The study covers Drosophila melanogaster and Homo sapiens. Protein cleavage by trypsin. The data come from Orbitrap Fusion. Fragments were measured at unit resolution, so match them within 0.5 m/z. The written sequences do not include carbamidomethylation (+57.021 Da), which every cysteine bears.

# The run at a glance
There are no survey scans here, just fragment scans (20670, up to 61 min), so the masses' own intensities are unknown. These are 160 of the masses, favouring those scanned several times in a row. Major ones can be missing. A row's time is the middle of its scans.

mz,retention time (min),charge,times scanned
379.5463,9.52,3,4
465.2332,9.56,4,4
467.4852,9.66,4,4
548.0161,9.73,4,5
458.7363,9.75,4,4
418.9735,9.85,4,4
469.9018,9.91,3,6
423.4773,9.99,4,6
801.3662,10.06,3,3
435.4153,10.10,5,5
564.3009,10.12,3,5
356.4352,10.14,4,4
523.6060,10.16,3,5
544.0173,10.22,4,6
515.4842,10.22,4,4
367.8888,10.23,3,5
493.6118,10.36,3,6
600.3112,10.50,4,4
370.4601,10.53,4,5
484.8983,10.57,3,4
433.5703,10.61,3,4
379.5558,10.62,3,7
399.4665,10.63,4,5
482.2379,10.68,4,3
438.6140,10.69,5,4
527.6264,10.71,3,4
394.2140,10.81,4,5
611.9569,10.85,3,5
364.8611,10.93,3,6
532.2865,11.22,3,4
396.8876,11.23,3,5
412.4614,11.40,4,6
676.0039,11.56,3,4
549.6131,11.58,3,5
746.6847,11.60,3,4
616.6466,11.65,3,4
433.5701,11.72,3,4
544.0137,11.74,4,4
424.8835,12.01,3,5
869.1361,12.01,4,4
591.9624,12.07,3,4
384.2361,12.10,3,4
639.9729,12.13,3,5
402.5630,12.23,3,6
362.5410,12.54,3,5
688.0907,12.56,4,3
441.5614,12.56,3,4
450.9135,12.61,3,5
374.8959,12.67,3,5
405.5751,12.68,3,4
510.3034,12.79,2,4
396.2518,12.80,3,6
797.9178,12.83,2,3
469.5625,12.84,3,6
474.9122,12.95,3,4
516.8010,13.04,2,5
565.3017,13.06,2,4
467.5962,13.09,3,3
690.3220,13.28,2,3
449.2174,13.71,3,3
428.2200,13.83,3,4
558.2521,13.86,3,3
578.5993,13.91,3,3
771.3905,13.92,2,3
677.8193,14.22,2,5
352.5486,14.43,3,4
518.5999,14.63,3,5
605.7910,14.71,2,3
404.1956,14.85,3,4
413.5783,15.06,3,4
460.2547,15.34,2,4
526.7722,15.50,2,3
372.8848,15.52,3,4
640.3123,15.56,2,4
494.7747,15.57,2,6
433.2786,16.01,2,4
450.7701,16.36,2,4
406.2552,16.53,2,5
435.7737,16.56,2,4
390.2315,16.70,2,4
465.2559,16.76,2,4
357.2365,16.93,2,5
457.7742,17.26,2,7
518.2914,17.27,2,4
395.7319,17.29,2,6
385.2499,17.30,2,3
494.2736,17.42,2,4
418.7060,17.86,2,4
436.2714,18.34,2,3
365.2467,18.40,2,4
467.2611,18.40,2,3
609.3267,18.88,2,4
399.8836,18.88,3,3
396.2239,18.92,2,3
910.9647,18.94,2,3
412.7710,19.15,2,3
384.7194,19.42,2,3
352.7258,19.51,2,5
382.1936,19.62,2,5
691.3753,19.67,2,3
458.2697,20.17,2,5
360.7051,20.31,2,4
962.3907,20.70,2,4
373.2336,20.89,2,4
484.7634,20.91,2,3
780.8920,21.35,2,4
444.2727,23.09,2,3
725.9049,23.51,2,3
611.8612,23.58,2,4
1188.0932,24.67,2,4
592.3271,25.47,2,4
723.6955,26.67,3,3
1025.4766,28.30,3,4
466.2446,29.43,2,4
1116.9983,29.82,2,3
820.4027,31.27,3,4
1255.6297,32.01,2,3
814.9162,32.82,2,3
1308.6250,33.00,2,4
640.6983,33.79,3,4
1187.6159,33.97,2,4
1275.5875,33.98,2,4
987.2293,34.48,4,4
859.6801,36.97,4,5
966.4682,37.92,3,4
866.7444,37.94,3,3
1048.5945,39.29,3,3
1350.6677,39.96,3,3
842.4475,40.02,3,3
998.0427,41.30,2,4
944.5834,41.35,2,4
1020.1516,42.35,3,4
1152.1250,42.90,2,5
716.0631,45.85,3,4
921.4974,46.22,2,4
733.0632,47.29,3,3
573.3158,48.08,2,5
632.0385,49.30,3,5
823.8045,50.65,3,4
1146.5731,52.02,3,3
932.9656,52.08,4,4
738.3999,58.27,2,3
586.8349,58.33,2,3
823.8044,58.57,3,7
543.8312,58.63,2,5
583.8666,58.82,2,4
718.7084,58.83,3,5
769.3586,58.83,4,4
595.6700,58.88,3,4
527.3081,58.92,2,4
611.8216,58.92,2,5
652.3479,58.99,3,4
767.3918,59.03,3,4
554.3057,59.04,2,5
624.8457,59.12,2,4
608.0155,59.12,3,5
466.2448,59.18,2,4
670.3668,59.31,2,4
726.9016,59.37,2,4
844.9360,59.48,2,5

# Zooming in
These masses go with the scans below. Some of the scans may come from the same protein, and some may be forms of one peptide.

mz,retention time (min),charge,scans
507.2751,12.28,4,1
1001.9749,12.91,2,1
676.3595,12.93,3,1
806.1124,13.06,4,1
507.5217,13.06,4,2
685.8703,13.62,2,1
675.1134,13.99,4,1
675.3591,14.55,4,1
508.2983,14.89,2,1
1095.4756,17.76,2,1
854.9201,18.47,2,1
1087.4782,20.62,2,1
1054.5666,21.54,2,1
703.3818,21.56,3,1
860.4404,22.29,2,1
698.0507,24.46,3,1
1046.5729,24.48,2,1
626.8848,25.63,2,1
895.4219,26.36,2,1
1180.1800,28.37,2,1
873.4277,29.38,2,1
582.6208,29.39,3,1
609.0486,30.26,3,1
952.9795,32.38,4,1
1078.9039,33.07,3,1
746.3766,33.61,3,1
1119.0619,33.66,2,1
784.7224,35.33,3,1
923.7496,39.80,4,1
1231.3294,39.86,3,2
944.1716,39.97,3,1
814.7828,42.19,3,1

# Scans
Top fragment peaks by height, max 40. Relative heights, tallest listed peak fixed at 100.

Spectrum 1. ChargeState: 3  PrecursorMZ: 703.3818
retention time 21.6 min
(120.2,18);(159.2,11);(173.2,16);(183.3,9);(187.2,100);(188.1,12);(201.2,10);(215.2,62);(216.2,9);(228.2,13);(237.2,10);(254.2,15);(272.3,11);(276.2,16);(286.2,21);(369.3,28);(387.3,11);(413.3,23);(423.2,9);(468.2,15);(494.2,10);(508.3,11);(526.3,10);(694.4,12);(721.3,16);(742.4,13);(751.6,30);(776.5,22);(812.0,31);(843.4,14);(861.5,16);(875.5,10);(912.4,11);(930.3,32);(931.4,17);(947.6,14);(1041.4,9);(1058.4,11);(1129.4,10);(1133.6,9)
Putative IDs:
#1 SSAITM[Oxidation]PISAPVSTLKPTYK: 60%
Source protein: Uncharacterized protein, isoform B (Dmel\CG10600, B7YZX6), if the peptide is right
Assignments: 228.2 -> b3-H2O, 508.3 -> y4, 751.6 -> y14++, 875.5 -> y16++, 1133.6 -> y10

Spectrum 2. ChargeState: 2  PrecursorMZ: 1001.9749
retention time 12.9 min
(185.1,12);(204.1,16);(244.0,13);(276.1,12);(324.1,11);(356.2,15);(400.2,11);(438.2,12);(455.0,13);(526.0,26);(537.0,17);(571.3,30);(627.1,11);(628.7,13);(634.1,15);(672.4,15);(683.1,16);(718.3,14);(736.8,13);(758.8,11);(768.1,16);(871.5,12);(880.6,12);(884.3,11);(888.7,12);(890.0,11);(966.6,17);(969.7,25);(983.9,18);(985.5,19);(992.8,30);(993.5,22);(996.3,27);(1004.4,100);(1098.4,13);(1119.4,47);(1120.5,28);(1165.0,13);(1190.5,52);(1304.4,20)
Putative IDs:
#1 GGENNVELAN[Deamidated]GGKESTGNVR: 85%
Source protein: Uncharacterized protein, isoform B (Dmel\CG10600, B7YZX6)
Assignments: 244.0 -> b3, 455.0 -> b5-NH3, 571.3 -> b6, 683.1 -> b7-NH3, 871.5 -> y17-H2O++, 880.6 -> y17++, 884.3 -> b9, 992.8 -> p-H2O++, 1004.4 -> y10, 1119.4 -> y11, 1120.5 -> y11 13C, 1190.5 -> y12

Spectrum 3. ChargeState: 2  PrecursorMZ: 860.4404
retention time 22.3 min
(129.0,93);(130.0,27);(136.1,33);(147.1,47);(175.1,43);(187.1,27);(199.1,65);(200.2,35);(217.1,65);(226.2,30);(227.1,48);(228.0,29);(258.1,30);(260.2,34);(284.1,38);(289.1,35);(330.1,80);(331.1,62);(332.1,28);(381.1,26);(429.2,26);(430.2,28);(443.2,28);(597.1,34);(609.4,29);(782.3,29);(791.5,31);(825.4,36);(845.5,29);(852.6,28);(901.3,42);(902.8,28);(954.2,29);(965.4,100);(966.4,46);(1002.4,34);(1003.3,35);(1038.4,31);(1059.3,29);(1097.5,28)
Putative IDs:
#1 IIEQLGTPSPSFM[Oxidation]QR: 90%
Source protein: Stress-activated protein kinase JNK (bsk, P92208)
Assignments: 175.1 -> y1, 199.1 -> a2, 227.1 -> b2, 597.1 -> y4, 852.6 -> b8, 965.4 -> y8, 966.4 -> y8 13C

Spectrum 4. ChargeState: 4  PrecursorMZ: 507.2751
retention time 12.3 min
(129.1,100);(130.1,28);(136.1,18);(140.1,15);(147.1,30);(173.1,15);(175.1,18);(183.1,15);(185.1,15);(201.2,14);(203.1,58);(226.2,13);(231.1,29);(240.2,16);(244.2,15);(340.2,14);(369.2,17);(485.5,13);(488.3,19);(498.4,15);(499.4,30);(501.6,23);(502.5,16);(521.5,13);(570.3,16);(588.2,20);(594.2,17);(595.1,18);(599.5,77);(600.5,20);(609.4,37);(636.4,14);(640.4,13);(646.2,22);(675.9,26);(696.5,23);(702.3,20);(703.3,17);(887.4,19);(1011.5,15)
Putative IDs:
#1 TESTEKPNKPLVNGEAIAK: 99%
Source protein: Uncharacterized protein, isoform B (Dmel\CG10600, B7YZX6)
Assignments: 129.1 -> y1-H2O, 147.1 -> y1, 203.1 -> a2, 231.1 -> b2, 499.4 -> b9-H2O++ or b14+++, 570.3 -> y11++ or y6-H2O, 588.2 -> y6, 599.5 -> y17+++, 675.9 -> y13++, 702.3 -> y7, 887.4 -> b8, 1011.5 -> y10

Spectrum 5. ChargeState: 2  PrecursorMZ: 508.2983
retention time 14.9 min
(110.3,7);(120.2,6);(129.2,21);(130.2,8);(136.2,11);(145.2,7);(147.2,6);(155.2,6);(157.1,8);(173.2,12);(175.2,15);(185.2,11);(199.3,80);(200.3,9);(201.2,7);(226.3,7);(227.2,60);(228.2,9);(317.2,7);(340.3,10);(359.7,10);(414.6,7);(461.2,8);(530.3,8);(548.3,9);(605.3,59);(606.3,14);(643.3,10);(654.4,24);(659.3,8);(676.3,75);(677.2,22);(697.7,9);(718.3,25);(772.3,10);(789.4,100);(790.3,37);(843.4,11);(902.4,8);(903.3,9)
Putative IDs:
#1 IIIAGSAAGSR: 99%
Source protein: Uncharacterized protein, isoform B (Dmel\CG10600, B7YZX6)
Assignments: 157.1 -> y1-H2O, 175.2 -> y1, 199.3 -> a2, 227.2 -> b2, 340.3 -> b3, 461.2 -> y5, 530.3 -> y6-H2O, 548.3 -> y6, 605.3 -> y7, 606.3 -> y7 13C, 659.3 -> y8-NH3, 676.3 -> y8, 677.2 -> y8 13C, 772.3 -> y9-NH3, 789.4 -> y9, 790.3 -> y9 13C, 902.4 -> y10

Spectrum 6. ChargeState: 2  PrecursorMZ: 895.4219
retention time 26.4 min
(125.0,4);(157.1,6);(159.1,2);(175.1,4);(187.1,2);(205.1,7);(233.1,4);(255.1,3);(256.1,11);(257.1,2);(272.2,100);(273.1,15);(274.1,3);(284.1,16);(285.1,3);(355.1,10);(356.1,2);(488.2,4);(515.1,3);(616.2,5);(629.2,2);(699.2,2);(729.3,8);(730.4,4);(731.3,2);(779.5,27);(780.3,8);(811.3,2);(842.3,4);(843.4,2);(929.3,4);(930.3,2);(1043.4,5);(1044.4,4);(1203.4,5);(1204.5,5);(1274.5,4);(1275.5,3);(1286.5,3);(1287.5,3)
Putative IDs:
#1 TMPWACNSILQTDPR: 99%
Source protein: Uncharacterized protein, isoform B (Dmel\CG10600, B7YZX6)
Assignments: 157.1 -> y1-H2O, 159.1 -> imm. W, 175.1 -> y1, 205.1 -> a2, 233.1 -> b2, 255.1 -> y2-NH3, 272.2 -> y2, 488.2 -> y4, 616.2 -> y5, 779.5 -> y13++, 842.3 -> y7, 929.3 -> y8, 1043.4 -> y9, 1203.4 -> y10, 1204.5 -> y10 13C

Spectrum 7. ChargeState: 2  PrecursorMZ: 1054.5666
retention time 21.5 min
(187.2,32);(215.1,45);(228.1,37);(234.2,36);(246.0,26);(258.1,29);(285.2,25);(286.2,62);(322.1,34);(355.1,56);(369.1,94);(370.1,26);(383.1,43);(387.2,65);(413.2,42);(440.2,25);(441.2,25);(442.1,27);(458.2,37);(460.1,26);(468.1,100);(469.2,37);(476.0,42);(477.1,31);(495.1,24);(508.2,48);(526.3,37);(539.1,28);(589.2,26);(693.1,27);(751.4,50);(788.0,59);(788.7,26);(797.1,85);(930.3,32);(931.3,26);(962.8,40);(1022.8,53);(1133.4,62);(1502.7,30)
Putative IDs:
#1 SSAITM[Oxidation]PISAPVSTLKPTYK: 90%
Source protein: Uncharacterized protein, isoform B (Dmel\CG10600, B7YZX6)
Assignments: 228.1 -> b3-H2O, 246.0 -> b3, 442.1 -> b5-H2O, 460.1 -> b5, 508.2 -> y4, 589.2 -> b6-H2O, 751.4 -> y14++, 1133.4 -> y10

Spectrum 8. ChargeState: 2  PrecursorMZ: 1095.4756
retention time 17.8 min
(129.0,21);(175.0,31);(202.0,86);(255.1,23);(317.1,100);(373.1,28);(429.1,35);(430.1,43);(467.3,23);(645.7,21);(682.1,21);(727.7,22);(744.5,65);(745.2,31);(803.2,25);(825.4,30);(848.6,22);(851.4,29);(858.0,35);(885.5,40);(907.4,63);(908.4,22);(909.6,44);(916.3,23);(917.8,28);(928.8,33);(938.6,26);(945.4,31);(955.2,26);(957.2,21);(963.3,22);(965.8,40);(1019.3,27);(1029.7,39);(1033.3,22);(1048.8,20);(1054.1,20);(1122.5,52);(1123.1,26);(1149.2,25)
Putative IDs:
#1 NSDIETCTM[Oxidation]SQYNEQVVR: 90%
Source protein: Uncharacterized protein, isoform B (Dmel\CG10600, B7YZX6)
Assignments: 175.0 -> y1, 202.0 -> b2, 317.1 -> b3, 373.1 -> y3, 430.1 -> b4, 744.5 -> y6, 803.2 -> b7-NH3, 907.4 -> y7, 908.4 -> y7 13C, 1122.5 -> y9

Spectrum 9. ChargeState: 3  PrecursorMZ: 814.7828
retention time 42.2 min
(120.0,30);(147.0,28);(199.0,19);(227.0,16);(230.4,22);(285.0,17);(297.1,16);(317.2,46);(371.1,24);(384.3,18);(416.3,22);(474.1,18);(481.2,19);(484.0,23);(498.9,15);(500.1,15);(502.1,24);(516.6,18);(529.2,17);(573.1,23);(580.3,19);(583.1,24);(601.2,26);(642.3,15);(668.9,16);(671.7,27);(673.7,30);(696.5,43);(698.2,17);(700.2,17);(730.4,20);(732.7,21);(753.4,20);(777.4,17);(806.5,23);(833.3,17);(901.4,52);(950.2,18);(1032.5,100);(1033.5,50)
Putative IDs:
#1 EDGSIVIVPATQTVMMQLLVGIK: 90%
Source protein: Rabconnectin-3B, isoform A (Rbcn-3B, Q9W543)
Assignments: 147.0 -> y1, 227.0 -> b2-H2O, 317.2 -> y3, 371.1 -> b4-H2O, 416.3 -> y4, 474.1 -> a5, 502.1 -> b5, 529.2 -> y5, 583.1 -> b6-H2O, 601.2 -> b6, 642.3 -> y6, 753.4 -> y7-NH3, 806.5 -> y15-H2O++, 901.4 -> y8, 1032.5 -> y9, 1033.5 -> y9 13C

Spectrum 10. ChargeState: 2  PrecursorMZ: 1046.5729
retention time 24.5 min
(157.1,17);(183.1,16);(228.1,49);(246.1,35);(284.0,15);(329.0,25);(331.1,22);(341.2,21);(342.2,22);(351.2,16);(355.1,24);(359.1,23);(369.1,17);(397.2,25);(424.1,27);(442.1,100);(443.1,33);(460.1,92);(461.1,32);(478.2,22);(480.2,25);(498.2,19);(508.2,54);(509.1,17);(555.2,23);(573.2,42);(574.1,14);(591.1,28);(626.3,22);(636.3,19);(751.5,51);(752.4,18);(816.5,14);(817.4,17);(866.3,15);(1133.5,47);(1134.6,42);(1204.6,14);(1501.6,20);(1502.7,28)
Relative to scan 7, this peptide measures about 15.99 Da lighter. Recurring here: that scan's b3, b5, y4, y10 and y14++.
Putative IDs:
#1 SSAITMPISAPVSTLKPTYK: 90%
Source protein: Uncharacterized protein, isoform B (Dmel\CG10600, B7YZX6)
Assignments: 157.1 -> b2-H2O, 228.1 -> b3-H2O, 246.1 -> b3, 331.1 -> a4, 341.2 -> b4-H2O, 359.1 -> b4, 442.1 -> b5-H2O, 443.1 -> b5-H2O 13C, 460.1 -> b5, 461.1 -> b5 13C, 508.2 -> y4, 509.1 -> y4 13C, 573.2 -> b6-H2O, 574.1 -> b6-H2O 13C, 591.1 -> b6, 636.3 -> y5, 751.5 -> y14++, 817.4 -> y15++, 1133.5 -> y10, 1134.6 -> y10 13C, 1204.6 -> y11, 1501.6 -> y14

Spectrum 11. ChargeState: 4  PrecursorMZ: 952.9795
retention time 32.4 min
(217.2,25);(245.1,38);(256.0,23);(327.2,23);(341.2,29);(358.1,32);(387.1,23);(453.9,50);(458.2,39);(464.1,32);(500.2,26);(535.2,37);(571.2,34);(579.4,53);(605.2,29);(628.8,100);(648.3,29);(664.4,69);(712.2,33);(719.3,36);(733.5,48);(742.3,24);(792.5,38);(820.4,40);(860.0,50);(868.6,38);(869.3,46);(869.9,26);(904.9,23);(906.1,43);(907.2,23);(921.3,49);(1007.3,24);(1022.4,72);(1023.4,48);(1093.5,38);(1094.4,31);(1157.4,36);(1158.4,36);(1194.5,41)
Putative IDs:
#1 IMLAAAEEEQAVASSVATTAGAPTAATTTATTTALADTTK: 90%
Source protein: Uncharacterized protein, isoform B (Dmel\CG10600, B7YZX6)
Assignments: 217.2 -> a2, 245.1 -> b2, 358.1 -> b3, 464.1 -> y4, 500.2 -> b5, 535.2 -> y5, 571.2 -> b6, 648.3 -> y6, 719.3 -> y7, 820.4 -> y8, 904.9 -> y19++, 921.3 -> y9, 1022.4 -> y10, 1023.4 -> y10 13C, 1093.5 -> y11, 1094.4 -> y11 13C, 1157.4 -> b11, 1194.5 -> y12

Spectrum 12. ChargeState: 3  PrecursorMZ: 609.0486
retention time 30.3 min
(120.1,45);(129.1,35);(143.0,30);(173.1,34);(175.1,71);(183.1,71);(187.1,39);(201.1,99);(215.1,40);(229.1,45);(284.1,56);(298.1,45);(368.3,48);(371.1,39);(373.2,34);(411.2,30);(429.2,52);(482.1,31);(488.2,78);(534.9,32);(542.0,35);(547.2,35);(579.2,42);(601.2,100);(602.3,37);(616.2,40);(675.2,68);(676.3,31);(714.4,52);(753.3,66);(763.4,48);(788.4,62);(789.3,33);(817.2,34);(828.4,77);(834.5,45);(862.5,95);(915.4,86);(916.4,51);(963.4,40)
Putative IDs:
#1 LGLLRPIVPISYGVLSK: 90%
Source protein: Rabconnectin-3B, isoform A (Rbcn-3B, Q9W543)
Assignments: 143.0 -> a2, 284.1 -> b3, 482.1 -> y9++, 753.3 -> y7, 763.4 -> b7, 828.4 -> y15++, 862.5 -> b8, 963.4 -> y9

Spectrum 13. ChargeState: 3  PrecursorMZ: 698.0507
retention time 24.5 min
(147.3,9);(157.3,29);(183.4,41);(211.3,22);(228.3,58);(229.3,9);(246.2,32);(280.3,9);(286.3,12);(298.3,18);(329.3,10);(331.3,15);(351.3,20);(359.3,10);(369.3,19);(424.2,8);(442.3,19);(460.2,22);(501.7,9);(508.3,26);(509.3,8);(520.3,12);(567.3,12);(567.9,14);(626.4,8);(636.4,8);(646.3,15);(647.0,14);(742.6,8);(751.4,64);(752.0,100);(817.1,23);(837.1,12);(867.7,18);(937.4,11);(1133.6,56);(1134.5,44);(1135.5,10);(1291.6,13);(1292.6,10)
The same neutral mass as scan 10, at another charge and at about the same time. The peaks in common include that scan's b3, b4, b5, y4, y5, y10, y14++ and y15++.
Putative IDs:
#1 SSAITMPISAPVSTLKPTYK: 99%
Source protein: Uncharacterized protein, isoform B (Dmel\CG10600, B7YZX6)
Assignments: 147.3 -> y1 or a2, 246.2 -> b3, 359.3 -> b4, 442.3 -> b5-H2O, 460.2 -> b5, 501.7 -> y14+++, 508.3 -> y4, 509.3 -> y4 13C, 567.3 -> y10++, 636.4 -> y5, 646.3 -> y12++, 742.6 -> y14-H2O++, 751.4 -> y14++, 817.1 -> y15++, 867.7 -> y16++, 937.4 -> y8, 1133.6 -> y10, 1134.5 -> y10 13C, 1291.6 -> y12, 1292.6 -> y12 13C

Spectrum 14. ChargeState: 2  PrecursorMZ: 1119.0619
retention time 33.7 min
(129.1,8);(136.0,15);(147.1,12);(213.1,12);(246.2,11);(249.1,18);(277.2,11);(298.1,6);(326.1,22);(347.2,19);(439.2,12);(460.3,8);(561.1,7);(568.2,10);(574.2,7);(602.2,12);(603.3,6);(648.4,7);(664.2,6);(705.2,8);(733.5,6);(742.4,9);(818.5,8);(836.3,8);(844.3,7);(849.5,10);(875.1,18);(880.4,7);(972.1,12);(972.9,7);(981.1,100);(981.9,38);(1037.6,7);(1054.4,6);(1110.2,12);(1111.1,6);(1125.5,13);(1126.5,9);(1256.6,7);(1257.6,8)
Putative IDs:
#1 YLPDLLEHMAENYSTLTVK: 99%
Source protein: Uncharacterized protein, isoform B (Dmel\CG10600, B7YZX6)
Assignments: 129.1 -> y1-H2O, 147.1 -> y1, 246.2 -> y2, 249.1 -> a2, 277.2 -> b2, 347.2 -> y3, 460.3 -> y4, 574.2 -> a5, 602.2 -> b5, 603.3 -> b5 13C, 648.4 -> y6, 818.5 -> y14++, 844.3 -> b7, 875.1 -> y15++, 880.4 -> b15-H2O++, 972.1 -> y17-H2O++, 981.1 -> y17++, 1054.4 -> y9, 1110.2 -> p-H2O++, 1125.5 -> y10, 1126.5 -> y10 13C, 1256.6 -> y11

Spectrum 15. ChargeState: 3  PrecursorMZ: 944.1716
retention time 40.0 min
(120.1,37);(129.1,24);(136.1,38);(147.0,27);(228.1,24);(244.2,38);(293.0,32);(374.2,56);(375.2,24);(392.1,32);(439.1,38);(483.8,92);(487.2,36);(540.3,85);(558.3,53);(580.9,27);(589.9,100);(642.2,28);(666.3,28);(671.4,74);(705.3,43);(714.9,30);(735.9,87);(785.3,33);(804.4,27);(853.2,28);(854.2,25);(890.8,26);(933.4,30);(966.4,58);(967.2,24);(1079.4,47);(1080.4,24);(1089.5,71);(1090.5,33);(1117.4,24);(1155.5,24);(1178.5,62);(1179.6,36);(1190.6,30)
Putative IDs:
#1 DRPEGSPNLLVYEVATGVEVFAIVQK: 99%
Source protein: Eukaryotic translation initiation factor 2A (eIF2A, Q9VNX8)
Assignments: 120.1 -> imm. F, 129.1 -> y1-H2O or y2-H2O++, 136.1 -> imm. Y, 147.0 -> y1, 374.2 -> y3, 483.8 -> b9++, 487.2 -> y4, 540.3 -> y5-H2O or b10++, 558.3 -> y5, 580.9 -> b11-H2O++, 589.9 -> b11++, 642.2 -> b6, 671.4 -> b12++, 705.3 -> y6, 735.9 -> b13++, 785.3 -> b14++, 804.4 -> y7, 853.2 -> b8, 890.8 -> b17-H2O++, 933.4 -> y8, 966.4 -> b9, 1079.4 -> b10, 1080.4 -> b10 13C, 1089.5 -> y10, 1090.5 -> y10 13C, 1178.5 -> b11, 1179.6 -> b11 13C, 1190.6 -> y11

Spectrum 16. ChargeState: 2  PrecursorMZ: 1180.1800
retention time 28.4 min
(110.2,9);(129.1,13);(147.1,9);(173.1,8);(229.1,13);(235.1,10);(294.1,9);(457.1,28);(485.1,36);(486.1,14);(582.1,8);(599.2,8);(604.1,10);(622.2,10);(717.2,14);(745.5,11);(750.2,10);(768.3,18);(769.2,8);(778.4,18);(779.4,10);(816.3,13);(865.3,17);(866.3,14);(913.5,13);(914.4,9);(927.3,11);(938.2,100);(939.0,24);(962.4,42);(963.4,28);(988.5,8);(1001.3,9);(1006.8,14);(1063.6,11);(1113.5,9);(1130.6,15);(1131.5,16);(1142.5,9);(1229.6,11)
Putative IDs:
#1 SFLHPPVPIVAAPAPPPPSQIVK: 99%
Source protein: Uncharacterized protein, isoform B (Dmel\CG10600, B7YZX6)
Assignments: 129.1 -> y1-H2O, 147.1 -> y1, 229.1 -> y2-NH3, 235.1 -> b2, 457.1 -> a4, 485.1 -> b4, 486.1 -> b4 13C, 582.1 -> b5, 768.3 -> y7, 769.2 -> y7 13C, 778.4 -> b7, 779.4 -> b7 13C, 865.3 -> y8, 938.2 -> y19++, 962.4 -> y9, 963.4 -> y9 13C, 988.5 -> b9, 1006.8 -> y20++, 1063.6 -> y21++, 1113.5 -> y11-NH3, 1130.6 -> y11, 1229.6 -> b12

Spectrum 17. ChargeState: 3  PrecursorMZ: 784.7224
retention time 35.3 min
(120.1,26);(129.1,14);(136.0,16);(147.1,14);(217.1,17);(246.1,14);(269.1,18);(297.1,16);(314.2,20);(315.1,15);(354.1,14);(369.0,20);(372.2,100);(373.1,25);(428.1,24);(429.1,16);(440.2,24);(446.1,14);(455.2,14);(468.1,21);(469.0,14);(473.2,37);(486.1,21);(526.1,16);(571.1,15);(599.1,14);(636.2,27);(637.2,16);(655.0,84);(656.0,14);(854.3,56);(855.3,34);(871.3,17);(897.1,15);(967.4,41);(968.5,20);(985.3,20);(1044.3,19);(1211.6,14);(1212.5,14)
Putative IDs:
#1 GGMLSLGPGNCPPFLAFYTPGAK: 99%
Source protein: Eukaryotic translation initiation factor 2A (eIF2A, Q9VNX8)
Assignments: 120.1 -> imm. F, 136.0 -> imm. Y, 147.1 -> y1, 246.1 -> b3, 354.1 -> y4-H2O, 372.2 -> y4, 373.1 -> y4 13C, 428.1 -> b5-H2O, 446.1 -> b5, 455.2 -> y5-H2O, 473.2 -> y5, 571.1 -> b12++, 636.2 -> y6, 655.0 -> y12++, 854.3 -> y8, 855.3 -> y8 13C, 897.1 -> y17++, 967.4 -> y9, 968.5 -> y9 13C, 1044.3 -> b11, 1211.6 -> y11

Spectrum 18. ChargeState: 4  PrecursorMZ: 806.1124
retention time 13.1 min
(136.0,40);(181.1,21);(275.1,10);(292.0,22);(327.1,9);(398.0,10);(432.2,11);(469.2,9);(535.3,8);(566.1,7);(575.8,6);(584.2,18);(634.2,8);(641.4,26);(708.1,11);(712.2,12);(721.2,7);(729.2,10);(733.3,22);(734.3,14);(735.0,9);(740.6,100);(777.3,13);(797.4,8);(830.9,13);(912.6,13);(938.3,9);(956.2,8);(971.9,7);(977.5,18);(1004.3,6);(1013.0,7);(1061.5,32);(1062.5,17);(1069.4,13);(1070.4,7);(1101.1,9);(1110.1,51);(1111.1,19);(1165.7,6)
Putative IDs:
#1 YQPDNAADQPPNSYGQGHPN[Deamidated]GQHISDKER: 90%
Source protein: Eukaryotic translation initiation factor 2A (eIF2A, Q9VNX8)
Assignments: 136.0 -> imm. Y, 275.1 -> b2-NH3, 292.0 -> b2, 432.2 -> y3, 634.2 -> y5, 641.4 -> y11++, 708.1 -> y19+++, 740.6 -> y20+++, 830.9 -> y15++, 912.6 -> y16++, 956.2 -> y17++, 977.5 -> y27+++, 1013.0 -> y18++, 1061.5 -> y19++, 1069.4 -> y9, 1070.4 -> y9 13C, 1101.1 -> y20-H2O++, 1110.1 -> y20++

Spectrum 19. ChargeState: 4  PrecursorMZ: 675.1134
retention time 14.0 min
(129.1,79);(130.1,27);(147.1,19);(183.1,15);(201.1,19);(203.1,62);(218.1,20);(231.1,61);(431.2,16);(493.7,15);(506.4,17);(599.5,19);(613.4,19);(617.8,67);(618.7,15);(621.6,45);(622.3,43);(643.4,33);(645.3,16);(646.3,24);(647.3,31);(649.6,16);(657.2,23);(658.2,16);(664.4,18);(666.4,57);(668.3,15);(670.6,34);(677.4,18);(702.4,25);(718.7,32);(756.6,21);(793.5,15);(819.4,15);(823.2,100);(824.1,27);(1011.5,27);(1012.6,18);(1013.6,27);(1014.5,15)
Compared with scan 4, this peptide measures about 671.35 Da heavier. The peaks in common include scan 4's b2, y1, y7, y10 and y17+++.
Putative IDs:
#1 TEAEIKTESTEKPNKPLVNGEAIAK: 90%
Source protein: Uncharacterized protein, isoform B (Dmel\CG10600, B7YZX6)
Assignments: 129.1 -> y1-H2O, 147.1 -> y1, 201.1 -> y2-NH3, 203.1 -> a2, 218.1 -> y2, 231.1 -> b2, 431.2 -> b4, 493.7 -> y14+++, 506.4 -> y10++, 599.5 -> y17+++, 666.4 -> b18+++, 670.6 -> p-H2O++++, 702.4 -> y7, 718.7 -> y20+++, 756.6 -> y21+++, 823.2 -> y23+++, 1011.5 -> y10, 1012.6 -> y10 13C, 1013.6 -> y19++

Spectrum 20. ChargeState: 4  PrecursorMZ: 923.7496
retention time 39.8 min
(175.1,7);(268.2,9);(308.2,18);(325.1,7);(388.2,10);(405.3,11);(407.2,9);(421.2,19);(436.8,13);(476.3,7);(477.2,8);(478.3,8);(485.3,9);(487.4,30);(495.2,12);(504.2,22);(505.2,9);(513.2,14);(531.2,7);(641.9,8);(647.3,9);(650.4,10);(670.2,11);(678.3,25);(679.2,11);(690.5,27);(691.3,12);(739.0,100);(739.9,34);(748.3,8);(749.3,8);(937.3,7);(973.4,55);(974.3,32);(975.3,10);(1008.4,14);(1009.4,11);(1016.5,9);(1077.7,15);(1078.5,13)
Putative IDs:
#1 STPSSAPPTCTLPVAAPPILSGLPPPLVPQTPFIDR: 90%
Source protein: Uncharacterized protein, isoform B (Dmel\CG10600, B7YZX6)
Assignments: 175.1 -> y1, 268.2 -> b3-H2O, 487.4 -> y8++, 513.2 -> b6-H2O, 531.2 -> b6, 641.9 -> y11++, 647.3 -> y5, 690.5 -> y12++, 739.0 -> y13++, 748.3 -> y6, 973.4 -> y8, 974.3 -> y8 13C, 1077.7 -> y20++

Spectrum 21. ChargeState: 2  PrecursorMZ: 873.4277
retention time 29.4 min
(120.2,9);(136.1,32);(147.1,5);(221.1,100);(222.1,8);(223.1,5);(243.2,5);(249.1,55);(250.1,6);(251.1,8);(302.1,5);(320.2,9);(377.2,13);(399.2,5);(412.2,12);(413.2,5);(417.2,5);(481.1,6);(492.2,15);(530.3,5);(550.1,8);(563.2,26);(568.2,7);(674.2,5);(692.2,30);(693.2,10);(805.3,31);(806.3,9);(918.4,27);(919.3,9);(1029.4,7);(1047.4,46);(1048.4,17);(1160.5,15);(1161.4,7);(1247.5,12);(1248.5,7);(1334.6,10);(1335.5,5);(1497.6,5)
Putative IDs:
#1 TFYSSIELLEADTEK: 99%
Source protein: Nuclear nucleic acid-binding protein C1D (Rrp47, Q9VXL4)
Assignments: 120.2 -> imm. F, 136.1 -> imm. Y, 147.1 -> y1, 221.1 -> a2, 249.1 -> b2, 377.2 -> y3, 412.2 -> b3, 481.1 -> b4-H2O, 492.2 -> y4, 563.2 -> y5, 568.2 -> b5-H2O, 674.2 -> y6-H2O, 692.2 -> y6, 693.2 -> y6 13C, 805.3 -> y7, 806.3 -> y7 13C, 918.4 -> y8, 919.3 -> y8 13C, 1029.4 -> y9-H2O, 1047.4 -> y9, 1048.4 -> y9 13C, 1160.5 -> y10, 1161.4 -> y10 13C, 1247.5 -> y11, 1248.5 -> y11 13C, 1334.6 -> y12, 1335.5 -> y12 13C, 1497.6 -> y13

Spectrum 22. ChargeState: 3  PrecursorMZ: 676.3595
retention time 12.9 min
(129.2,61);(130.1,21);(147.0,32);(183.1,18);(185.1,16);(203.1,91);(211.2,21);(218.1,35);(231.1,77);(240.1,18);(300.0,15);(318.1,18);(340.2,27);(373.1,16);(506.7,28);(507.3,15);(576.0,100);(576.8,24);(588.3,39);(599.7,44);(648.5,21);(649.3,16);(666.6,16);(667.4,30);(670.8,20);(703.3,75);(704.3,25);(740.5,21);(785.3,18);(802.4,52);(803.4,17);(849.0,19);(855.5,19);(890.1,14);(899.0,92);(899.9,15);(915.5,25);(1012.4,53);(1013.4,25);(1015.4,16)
Against scan 4, the neutral mass is about 0.99 Da heavier. Shared peaks include that scan's b2, y1, y6 and y17+++.
Putative IDs:
#1 TESTEKPNKPLVN[Deamidated]GEAIAK: 99%
Source protein: Uncharacterized protein, isoform B (Dmel\CG10600, B7YZX6)
Assignments: 129.2 -> y1-H2O, 147.0 -> y1, 203.1 -> a2, 218.1 -> y2, 231.1 -> b2, 300.0 -> b3-H2O, 318.1 -> b3, 506.7 -> y10++, 588.3 -> y6, 599.7 -> y17+++, 667.4 -> y13-H2O++, 703.3 -> y7, 704.3 -> y7 13C, 785.3 -> y8-NH3, 802.4 -> y8, 803.4 -> y8 13C, 849.0 -> b16++, 855.5 -> y16++, 890.1 -> y17-H2O++, 899.0 -> y17++, 915.5 -> y9, 1012.4 -> y10, 1013.4 -> y10 13C, 1015.4 -> b9

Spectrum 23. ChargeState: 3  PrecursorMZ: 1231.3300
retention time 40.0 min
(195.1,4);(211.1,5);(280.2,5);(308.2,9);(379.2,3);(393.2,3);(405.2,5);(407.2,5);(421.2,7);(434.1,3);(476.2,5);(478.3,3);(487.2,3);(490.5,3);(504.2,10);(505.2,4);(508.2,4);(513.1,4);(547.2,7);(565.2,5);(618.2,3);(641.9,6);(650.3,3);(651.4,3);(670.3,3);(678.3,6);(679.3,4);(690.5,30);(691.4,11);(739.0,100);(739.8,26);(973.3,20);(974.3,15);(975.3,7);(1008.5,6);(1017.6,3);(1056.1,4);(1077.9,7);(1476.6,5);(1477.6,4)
Same neutral mass as scan 20, at another charge and at about the same time. Shared peaks include that scan's y8, y8++, y11++, y12++, y13++ and y20++.
Putative IDs:
#1 STPSSAPPTCTLPVAAPPILSGLPPPLVPQTPFIDR: 60%
Source protein: Uncharacterized protein, isoform B (Dmel\CG10600, B7YZX6), if the peptide is right
Assignments: 487.2 -> y8++, 641.9 -> y11++, 690.5 -> y12++, 739.0 -> y13++, 973.3 -> y8, 974.3 -> y8 13C, 1077.9 -> y20++

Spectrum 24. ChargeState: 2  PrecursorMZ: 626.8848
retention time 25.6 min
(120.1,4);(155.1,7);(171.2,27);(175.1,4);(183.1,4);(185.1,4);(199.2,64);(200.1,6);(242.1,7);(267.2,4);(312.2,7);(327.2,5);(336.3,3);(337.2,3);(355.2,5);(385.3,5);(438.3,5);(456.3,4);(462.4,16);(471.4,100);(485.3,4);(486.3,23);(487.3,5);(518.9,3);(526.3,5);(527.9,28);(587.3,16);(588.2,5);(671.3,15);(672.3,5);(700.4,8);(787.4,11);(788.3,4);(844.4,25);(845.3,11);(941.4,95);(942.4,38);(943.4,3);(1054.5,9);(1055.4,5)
Putative IDs:
#1 VVLPGSLTPLTR: 99%
Source protein: Uncharacterized protein, isoform B (Dmel\CG10600, B7YZX6)
Assignments: 171.2 -> a2, 175.1 -> y1, 199.2 -> b2, 312.2 -> b3, 438.3 -> a5, 462.4 -> y9-H2O++, 471.4 -> y9++, 486.3 -> y4, 487.3 -> y4 13C, 527.9 -> y10++, 587.3 -> y5, 588.2 -> y5 13C, 700.4 -> y6, 787.4 -> y7, 788.3 -> y7 13C, 844.4 -> y8, 845.3 -> y8 13C, 941.4 -> y9, 942.4 -> y9 13C, 1054.5 -> y10, 1055.4 -> y10 13C

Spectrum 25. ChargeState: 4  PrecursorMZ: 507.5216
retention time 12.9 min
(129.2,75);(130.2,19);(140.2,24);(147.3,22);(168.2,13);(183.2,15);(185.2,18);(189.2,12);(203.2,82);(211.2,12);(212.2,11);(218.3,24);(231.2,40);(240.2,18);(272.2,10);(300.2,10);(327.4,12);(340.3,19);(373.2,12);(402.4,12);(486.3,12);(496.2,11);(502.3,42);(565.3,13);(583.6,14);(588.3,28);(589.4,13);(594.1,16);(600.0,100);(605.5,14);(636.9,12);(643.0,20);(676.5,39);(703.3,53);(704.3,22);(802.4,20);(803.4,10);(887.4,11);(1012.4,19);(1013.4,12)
Same neutral mass as scan 22, in a different charge state and at about the same time. Recurring here: scan 22's b2, y1, y2, y6, y7, y8, y10 and y17+++.
Putative IDs:
#1 TESTEKPNKPLVN[Deamidated]GEAIAK: 95%
Source protein: Uncharacterized protein, isoform B (Dmel\CG10600, B7YZX6)
Assignments: 129.2 -> y1-H2O, 147.3 -> y1, 203.2 -> a2, 218.3 -> y2, 231.2 -> b2, 300.2 -> b3-H2O, 402.4 -> y4, 588.3 -> y6, 589.4 -> y6 13C, 600.0 -> y17+++, 643.0 -> y18+++, 676.5 -> y13++, 703.3 -> y7, 704.3 -> y7 13C, 802.4 -> y8, 803.4 -> y8 13C, 887.4 -> b8, 1012.4 -> y10, 1013.4 -> y10 13C

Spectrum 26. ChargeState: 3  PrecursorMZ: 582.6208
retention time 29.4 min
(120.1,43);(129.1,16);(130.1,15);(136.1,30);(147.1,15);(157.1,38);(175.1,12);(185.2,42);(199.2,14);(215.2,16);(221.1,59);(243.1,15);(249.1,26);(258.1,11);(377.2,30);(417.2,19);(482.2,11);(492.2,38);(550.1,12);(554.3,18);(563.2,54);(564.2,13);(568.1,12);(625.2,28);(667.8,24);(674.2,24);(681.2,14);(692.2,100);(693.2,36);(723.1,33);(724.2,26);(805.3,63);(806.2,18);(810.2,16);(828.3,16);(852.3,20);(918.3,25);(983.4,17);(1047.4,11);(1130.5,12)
Same neutral mass as scan 21, at another charge and at about the same time. Recurring here: that scan's y1, y3, y4, y5, y6, y7, y8 and y9.
Putative IDs:
#1 TFYSSIELLEADTEK: 99%
Source protein: Nuclear nucleic acid-binding protein C1D (Rrp47, Q9VXL4)
Assignments: 120.1 -> imm. F, 129.1 -> y1-H2O, 136.1 -> imm. Y, 147.1 -> y1, 221.1 -> a2, 249.1 -> b2, 258.1 -> y2-H2O, 377.2 -> y3, 492.2 -> y4, 563.2 -> y5, 564.2 -> y5 13C, 568.1 -> b5-H2O, 667.8 -> y12++, 674.2 -> y6-H2O, 681.2 -> b6-H2O, 692.2 -> y6, 693.2 -> y6 13C, 805.3 -> y7, 806.2 -> y7 13C, 810.2 -> b7-H2O, 828.3 -> b7, 918.3 -> y8, 1047.4 -> y9

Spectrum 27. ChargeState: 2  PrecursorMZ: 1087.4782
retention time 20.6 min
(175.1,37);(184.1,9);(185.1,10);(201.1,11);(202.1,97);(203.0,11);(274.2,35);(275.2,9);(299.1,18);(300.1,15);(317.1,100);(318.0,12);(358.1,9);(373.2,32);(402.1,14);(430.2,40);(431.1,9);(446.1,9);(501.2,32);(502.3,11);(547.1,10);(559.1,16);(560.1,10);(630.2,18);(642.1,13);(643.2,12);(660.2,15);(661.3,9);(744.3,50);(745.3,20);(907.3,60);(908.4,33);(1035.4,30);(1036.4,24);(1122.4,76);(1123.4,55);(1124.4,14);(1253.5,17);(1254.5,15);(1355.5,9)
Compared with scan 8, this peptide measures about 15.99 Da lighter. Recurring here: scan 8's b2, b3, b4, y1, y3, y6, y7 and y9.
Putative IDs:
#1 NSDIETCTMSQYNEQVVR: 99%
Source protein: Uncharacterized protein, isoform B (Dmel\CG10600, B7YZX6)
Assignments: 175.1 -> y1, 184.1 -> b2-H2O, 185.1 -> b2-NH3, 202.1 -> b2, 274.2 -> y2, 299.1 -> b3-H2O, 317.1 -> b3, 373.2 -> y3, 402.1 -> a4, 430.2 -> b4, 431.1 -> b4 13C, 501.2 -> y4, 502.3 -> y4 13C, 559.1 -> b5, 630.2 -> y5, 642.1 -> b6-H2O, 660.2 -> b6, 744.3 -> y6, 745.3 -> y6 13C, 907.3 -> y7, 908.4 -> y7 13C, 1035.4 -> y8, 1036.4 -> y8 13C, 1122.4 -> y9, 1123.4 -> y9 13C, 1253.5 -> y10, 1254.5 -> y10 13C

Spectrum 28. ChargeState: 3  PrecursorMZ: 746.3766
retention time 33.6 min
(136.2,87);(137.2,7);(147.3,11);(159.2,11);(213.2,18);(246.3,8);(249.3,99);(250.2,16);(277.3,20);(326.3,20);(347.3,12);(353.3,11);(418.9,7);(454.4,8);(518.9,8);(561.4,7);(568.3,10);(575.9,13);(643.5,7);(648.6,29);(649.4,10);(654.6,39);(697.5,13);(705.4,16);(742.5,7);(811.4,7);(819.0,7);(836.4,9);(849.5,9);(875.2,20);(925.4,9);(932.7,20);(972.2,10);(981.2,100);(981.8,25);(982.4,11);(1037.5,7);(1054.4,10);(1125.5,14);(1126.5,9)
Same neutral mass as scan 14, in a different charge state and at about the same time. The peaks in common include that scan's y1, y2, y3, y6, y9, y10, y15++ and y17++.
Putative IDs:
#1 YLPDLLEHMAENYSTLTVK: 99%
Source protein: Uncharacterized protein, isoform B (Dmel\CG10600, B7YZX6)
Assignments: 136.2 -> imm. Y, 147.3 -> y1, 246.3 -> y2, 249.3 -> a2, 277.3 -> b2, 347.3 -> y3, 518.9 -> y9-H2O++, 561.4 -> y5, 648.6 -> y6, 649.4 -> y6 13C, 654.6 -> y17+++, 697.5 -> y12++ or b6-H2O, 811.4 -> y7, 875.2 -> y15++, 925.4 -> y8, 932.7 -> y16++, 972.2 -> y17-H2O++, 981.2 -> y17++, 1054.4 -> y9, 1125.5 -> y10, 1126.5 -> y10 13C

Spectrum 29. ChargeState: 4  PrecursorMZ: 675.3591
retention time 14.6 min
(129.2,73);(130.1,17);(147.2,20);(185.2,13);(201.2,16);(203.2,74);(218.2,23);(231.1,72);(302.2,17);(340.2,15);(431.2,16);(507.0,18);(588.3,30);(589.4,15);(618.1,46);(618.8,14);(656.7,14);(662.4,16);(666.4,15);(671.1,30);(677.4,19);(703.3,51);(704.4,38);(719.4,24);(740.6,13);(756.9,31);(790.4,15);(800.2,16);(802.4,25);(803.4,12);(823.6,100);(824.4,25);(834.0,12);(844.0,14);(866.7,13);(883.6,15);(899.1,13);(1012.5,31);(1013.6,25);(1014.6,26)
Compared with scan 19, this peptide measures about 0.98 Da heavier. Shared peaks include scan 19's b2, b4, y1, y2, y21+++ and y23+++.
Putative IDs:
#1 TEAEIKTESTEKPNKPLVN[Deamidated]GEAIAK: 85%
Source protein: Uncharacterized protein, isoform B (Dmel\CG10600, B7YZX6)
Assignments: 129.2 -> y1-H2O, 147.2 -> y1, 203.2 -> a2, 218.2 -> y2, 231.1 -> b2, 302.2 -> b3, 431.2 -> b4, 507.0 -> y10++, 588.3 -> y6, 589.4 -> y6 13C, 671.1 -> p-H2O++++, 703.3 -> y7, 719.4 -> y20+++, 740.6 -> y14++, 756.9 -> y21+++, 790.4 -> b22+++, 800.2 -> y22+++, 802.4 -> y8, 803.4 -> y8 13C, 823.6 -> y23+++, 844.0 -> b15++, 866.7 -> y24+++, 883.6 -> b16-H2O++, 899.1 -> y17++, 1012.5 -> y10, 1013.6 -> y10 13C

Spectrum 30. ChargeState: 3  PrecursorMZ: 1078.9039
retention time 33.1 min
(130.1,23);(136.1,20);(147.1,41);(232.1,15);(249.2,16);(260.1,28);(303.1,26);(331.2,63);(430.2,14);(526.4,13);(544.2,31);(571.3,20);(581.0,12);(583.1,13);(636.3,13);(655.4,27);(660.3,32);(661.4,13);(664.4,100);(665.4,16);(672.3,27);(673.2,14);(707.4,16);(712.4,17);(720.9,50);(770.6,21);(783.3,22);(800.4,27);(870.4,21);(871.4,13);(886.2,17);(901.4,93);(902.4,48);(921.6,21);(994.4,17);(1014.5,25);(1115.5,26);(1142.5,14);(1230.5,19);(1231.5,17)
Putative IDs:
#1 YINLRPIGSGAQGIVCAAYDTITQQNVAIK: 99%
Source protein: Stress-activated protein kinase JNK (bsk, P92208)
Assignments: 136.1 -> imm. Y, 147.1 -> y1, 260.1 -> y2, 331.2 -> y3, 430.2 -> y4, 544.2 -> y5, 660.3 -> b5, 661.4 -> b5 13C, 664.4 -> b13++, 672.3 -> y6, 673.2 -> y6 13C, 720.9 -> b14++, 770.6 -> b15++, 783.3 -> y7-NH3, 800.4 -> y7, 870.4 -> b7, 871.4 -> b7 13C, 886.2 -> b17++, 901.4 -> y8, 902.4 -> y8 13C, 921.6 -> b18++, 994.4 -> b19-NH3++ or b19-H2O++, 1014.5 -> y9 or b9, 1115.5 -> y10, 1142.5 -> b11, 1230.5 -> y11, 1231.5 -> y11 13C

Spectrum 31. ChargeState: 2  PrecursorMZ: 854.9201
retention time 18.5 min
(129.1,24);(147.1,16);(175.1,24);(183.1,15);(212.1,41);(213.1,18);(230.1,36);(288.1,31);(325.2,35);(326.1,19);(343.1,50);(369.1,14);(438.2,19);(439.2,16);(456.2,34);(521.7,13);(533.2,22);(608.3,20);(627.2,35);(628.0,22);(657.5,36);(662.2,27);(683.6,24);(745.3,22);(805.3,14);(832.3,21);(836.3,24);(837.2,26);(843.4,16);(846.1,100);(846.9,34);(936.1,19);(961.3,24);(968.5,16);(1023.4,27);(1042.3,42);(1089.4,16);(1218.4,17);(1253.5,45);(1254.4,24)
Putative IDs:
#1 QTILPNPISHDECGK: 99%
Source protein: Uncharacterized protein, isoform B (Dmel\CG10600, B7YZX6)
Assignments: 147.1 -> y1, 212.1 -> b2-H2O, 230.1 -> b2, 325.2 -> b3-H2O, 343.1 -> b3, 438.2 -> b4-H2O, 456.2 -> b4, 521.7 -> y9++, 608.3 -> y5, 627.2 -> y11++, 683.6 -> y12++, 745.3 -> y6, 832.3 -> y7, 846.1 -> p-H2O++, 1042.3 -> y9, 1253.5 -> y11, 1254.4 -> y11 13C

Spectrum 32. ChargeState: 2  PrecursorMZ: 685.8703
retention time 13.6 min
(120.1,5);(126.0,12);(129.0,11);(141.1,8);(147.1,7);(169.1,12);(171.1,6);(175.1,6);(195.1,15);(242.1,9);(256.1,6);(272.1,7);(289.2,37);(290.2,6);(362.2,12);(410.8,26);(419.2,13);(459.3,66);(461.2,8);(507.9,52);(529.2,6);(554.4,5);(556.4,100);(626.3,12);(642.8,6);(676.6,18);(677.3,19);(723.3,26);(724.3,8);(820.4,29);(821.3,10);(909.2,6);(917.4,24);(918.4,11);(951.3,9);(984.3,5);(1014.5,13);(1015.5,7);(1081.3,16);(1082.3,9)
Putative IDs:
#1 TSAPPPPPPPPSTK: 99%
Source protein: Uncharacterized protein, isoform B (Dmel\CG10600, B7YZX6)
Assignments: 129.0 -> y1-H2O, 147.1 -> y1, 171.1 -> b2-H2O, 242.1 -> b3-H2O, 362.2 -> y7++, 410.8 -> y8++, 459.3 -> y9++, 507.9 -> y10++, 529.2 -> y5, 556.4 -> y11++, 626.3 -> y6, 676.6 -> p-H2O++, 723.3 -> y7, 724.3 -> y7 13C, 820.4 -> y8, 821.3 -> y8 13C, 917.4 -> y9, 918.4 -> y9 13C, 1014.5 -> y10, 1015.5 -> y10 13C

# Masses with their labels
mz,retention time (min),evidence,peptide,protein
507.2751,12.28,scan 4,TESTEKPNKPLVNGEAIAK,"Uncharacterized protein, isoform B (B7YZX6)"
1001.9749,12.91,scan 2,GGENNVELAN[Deamidated]GGKESTGNVR,"Uncharacterized protein, isoform B (B7YZX6)"
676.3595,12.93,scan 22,TESTEKPNKPLVN[Deamidated]GEAIAK,"Uncharacterized protein, isoform B (B7YZX6)"
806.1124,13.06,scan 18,YQPDNAADQPPNSYGQGHPN[Deamidated]GQHISDKER,eIF2A
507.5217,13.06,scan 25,TESTEKPNKPLVN[Deamidated]GEAIAK,"Uncharacterized protein, isoform B (B7YZX6)"
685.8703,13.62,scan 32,TSAPPPPPPPPSTK,"Uncharacterized protein, isoform B (B7YZX6)"
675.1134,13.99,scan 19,TEAEIKTESTEKPNKPLVNGEAIAK,"Uncharacterized protein, isoform B (B7YZX6)"
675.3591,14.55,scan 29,TEAEIKTESTEKPNKPLVN[Deamidated]GEAIAK,"Uncharacterized protein, isoform B (B7YZX6)"
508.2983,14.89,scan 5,IIIAGSAAGSR,"Uncharacterized protein, isoform B (B7YZX6)"
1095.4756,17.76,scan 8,NSDIETCTM[Oxidation]SQYNEQVVR,"Uncharacterized protein, isoform B (B7YZX6)"
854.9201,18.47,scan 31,QTILPNPISHDECGK,"Uncharacterized protein, isoform B (B7YZX6)"
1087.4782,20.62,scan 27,NSDIETCTMSQYNEQVVR,"Uncharacterized protein, isoform B (B7YZX6)"
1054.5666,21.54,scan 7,SSAITM[Oxidation]PISAPVSTLKPTYK,"Uncharacterized protein, isoform B (B7YZX6)"
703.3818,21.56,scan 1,SSAITM[Oxidation]PISAPVSTLKPTYK (uncertain),"Uncharacterized protein, isoform B (B7YZX6), if the peptide is right"
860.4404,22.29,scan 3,IIEQLGTPSPSFM[Oxidation]QR,bsk
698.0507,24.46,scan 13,SSAITMPISAPVSTLKPTYK,"Uncharacterized protein, isoform B (B7YZX6)"
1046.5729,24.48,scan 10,SSAITMPISAPVSTLKPTYK,"Uncharacterized protein, isoform B (B7YZX6)"
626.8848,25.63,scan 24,VVLPGSLTPLTR,"Uncharacterized protein, isoform B (B7YZX6)"
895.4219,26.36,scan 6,TMPWACNSILQTDPR,"Uncharacterized protein, isoform B (B7YZX6)"
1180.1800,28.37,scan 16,SFLHPPVPIVAAPAPPPPSQIVK,"Uncharacterized protein, isoform B (B7YZX6)"
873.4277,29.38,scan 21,TFYSSIELLEADTEK,Rrp47
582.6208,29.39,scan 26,TFYSSIELLEADTEK,Rrp47
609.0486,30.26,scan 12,LGLLRPIVPISYGVLSK,Rbcn-3B
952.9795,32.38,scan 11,IMLAAAEEEQAVASSVATTAGAPTAATTTATTTALADTTK,"Uncharacterized protein, isoform B (B7YZX6)"
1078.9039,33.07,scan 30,YINLRPIGSGAQGIVCAAYDTITQQNVAIK,bsk
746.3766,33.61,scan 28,YLPDLLEHMAENYSTLTVK,"Uncharacterized protein, isoform B (B7YZX6)"
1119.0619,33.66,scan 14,YLPDLLEHMAENYSTLTVK,"Uncharacterized protein, isoform B (B7YZX6)"
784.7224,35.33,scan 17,GGMLSLGPGNCPPFLAFYTPGAK,eIF2A
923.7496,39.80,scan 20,STPSSAPPTCTLPVAAPPILSGLPPPLVPQTPFIDR,"Uncharacterized protein, isoform B (B7YZX6)"
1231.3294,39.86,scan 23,STPSSAPPTCTLPVAAPPILSGLPPPLVPQTPFIDR (uncertain),"Uncharacterized protein, isoform B (B7YZX6), if the peptide is right"
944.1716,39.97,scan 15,DRPEGSPNLLVYEVATGVEVFAIVQK,eIF2A
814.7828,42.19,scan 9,EDGSIVIVPATQTVMMQLLVGIK,Rbcn-3B

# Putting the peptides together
- Scans 2, 4, 5, 6, 7, 8, 10, 11, 13, 14, 16, 19, 20, 22, 24, 25, 27, 28, 29, 31 and 32: 14 peptides of Uncharacterized protein, isoform B (Dmel\CG10600, B7YZX6). These scans cover residues 6-25, 122-161, 378-402, 600-618, 625-642, 687-701, 910-924, 1097-1132, 1248-1282, 1298-1331 and 1340-1350 of its 1406 residues. Scans 1 and 23 may belong here too.
- Scans 3 and 30: 2 peptides of Stress-activated protein kinase JNK (bsk, P92208). These scans cover residues 24-53 and 235-249 of its 372 residues.
- Scans 9 and 12: 2 peptides of Rabconnectin-3B, isoform A (Rbcn-3B, Q9W543). These scans cover residues 423-445 and 851-867 of its 1525 residues.
- Scans 15, 17 and 18: 3 peptides of Eukaryotic translation initiation factor 2A (eIF2A, Q9VNX8). These scans cover residues 113-138, 187-209 and 560-588 of its 638 residues.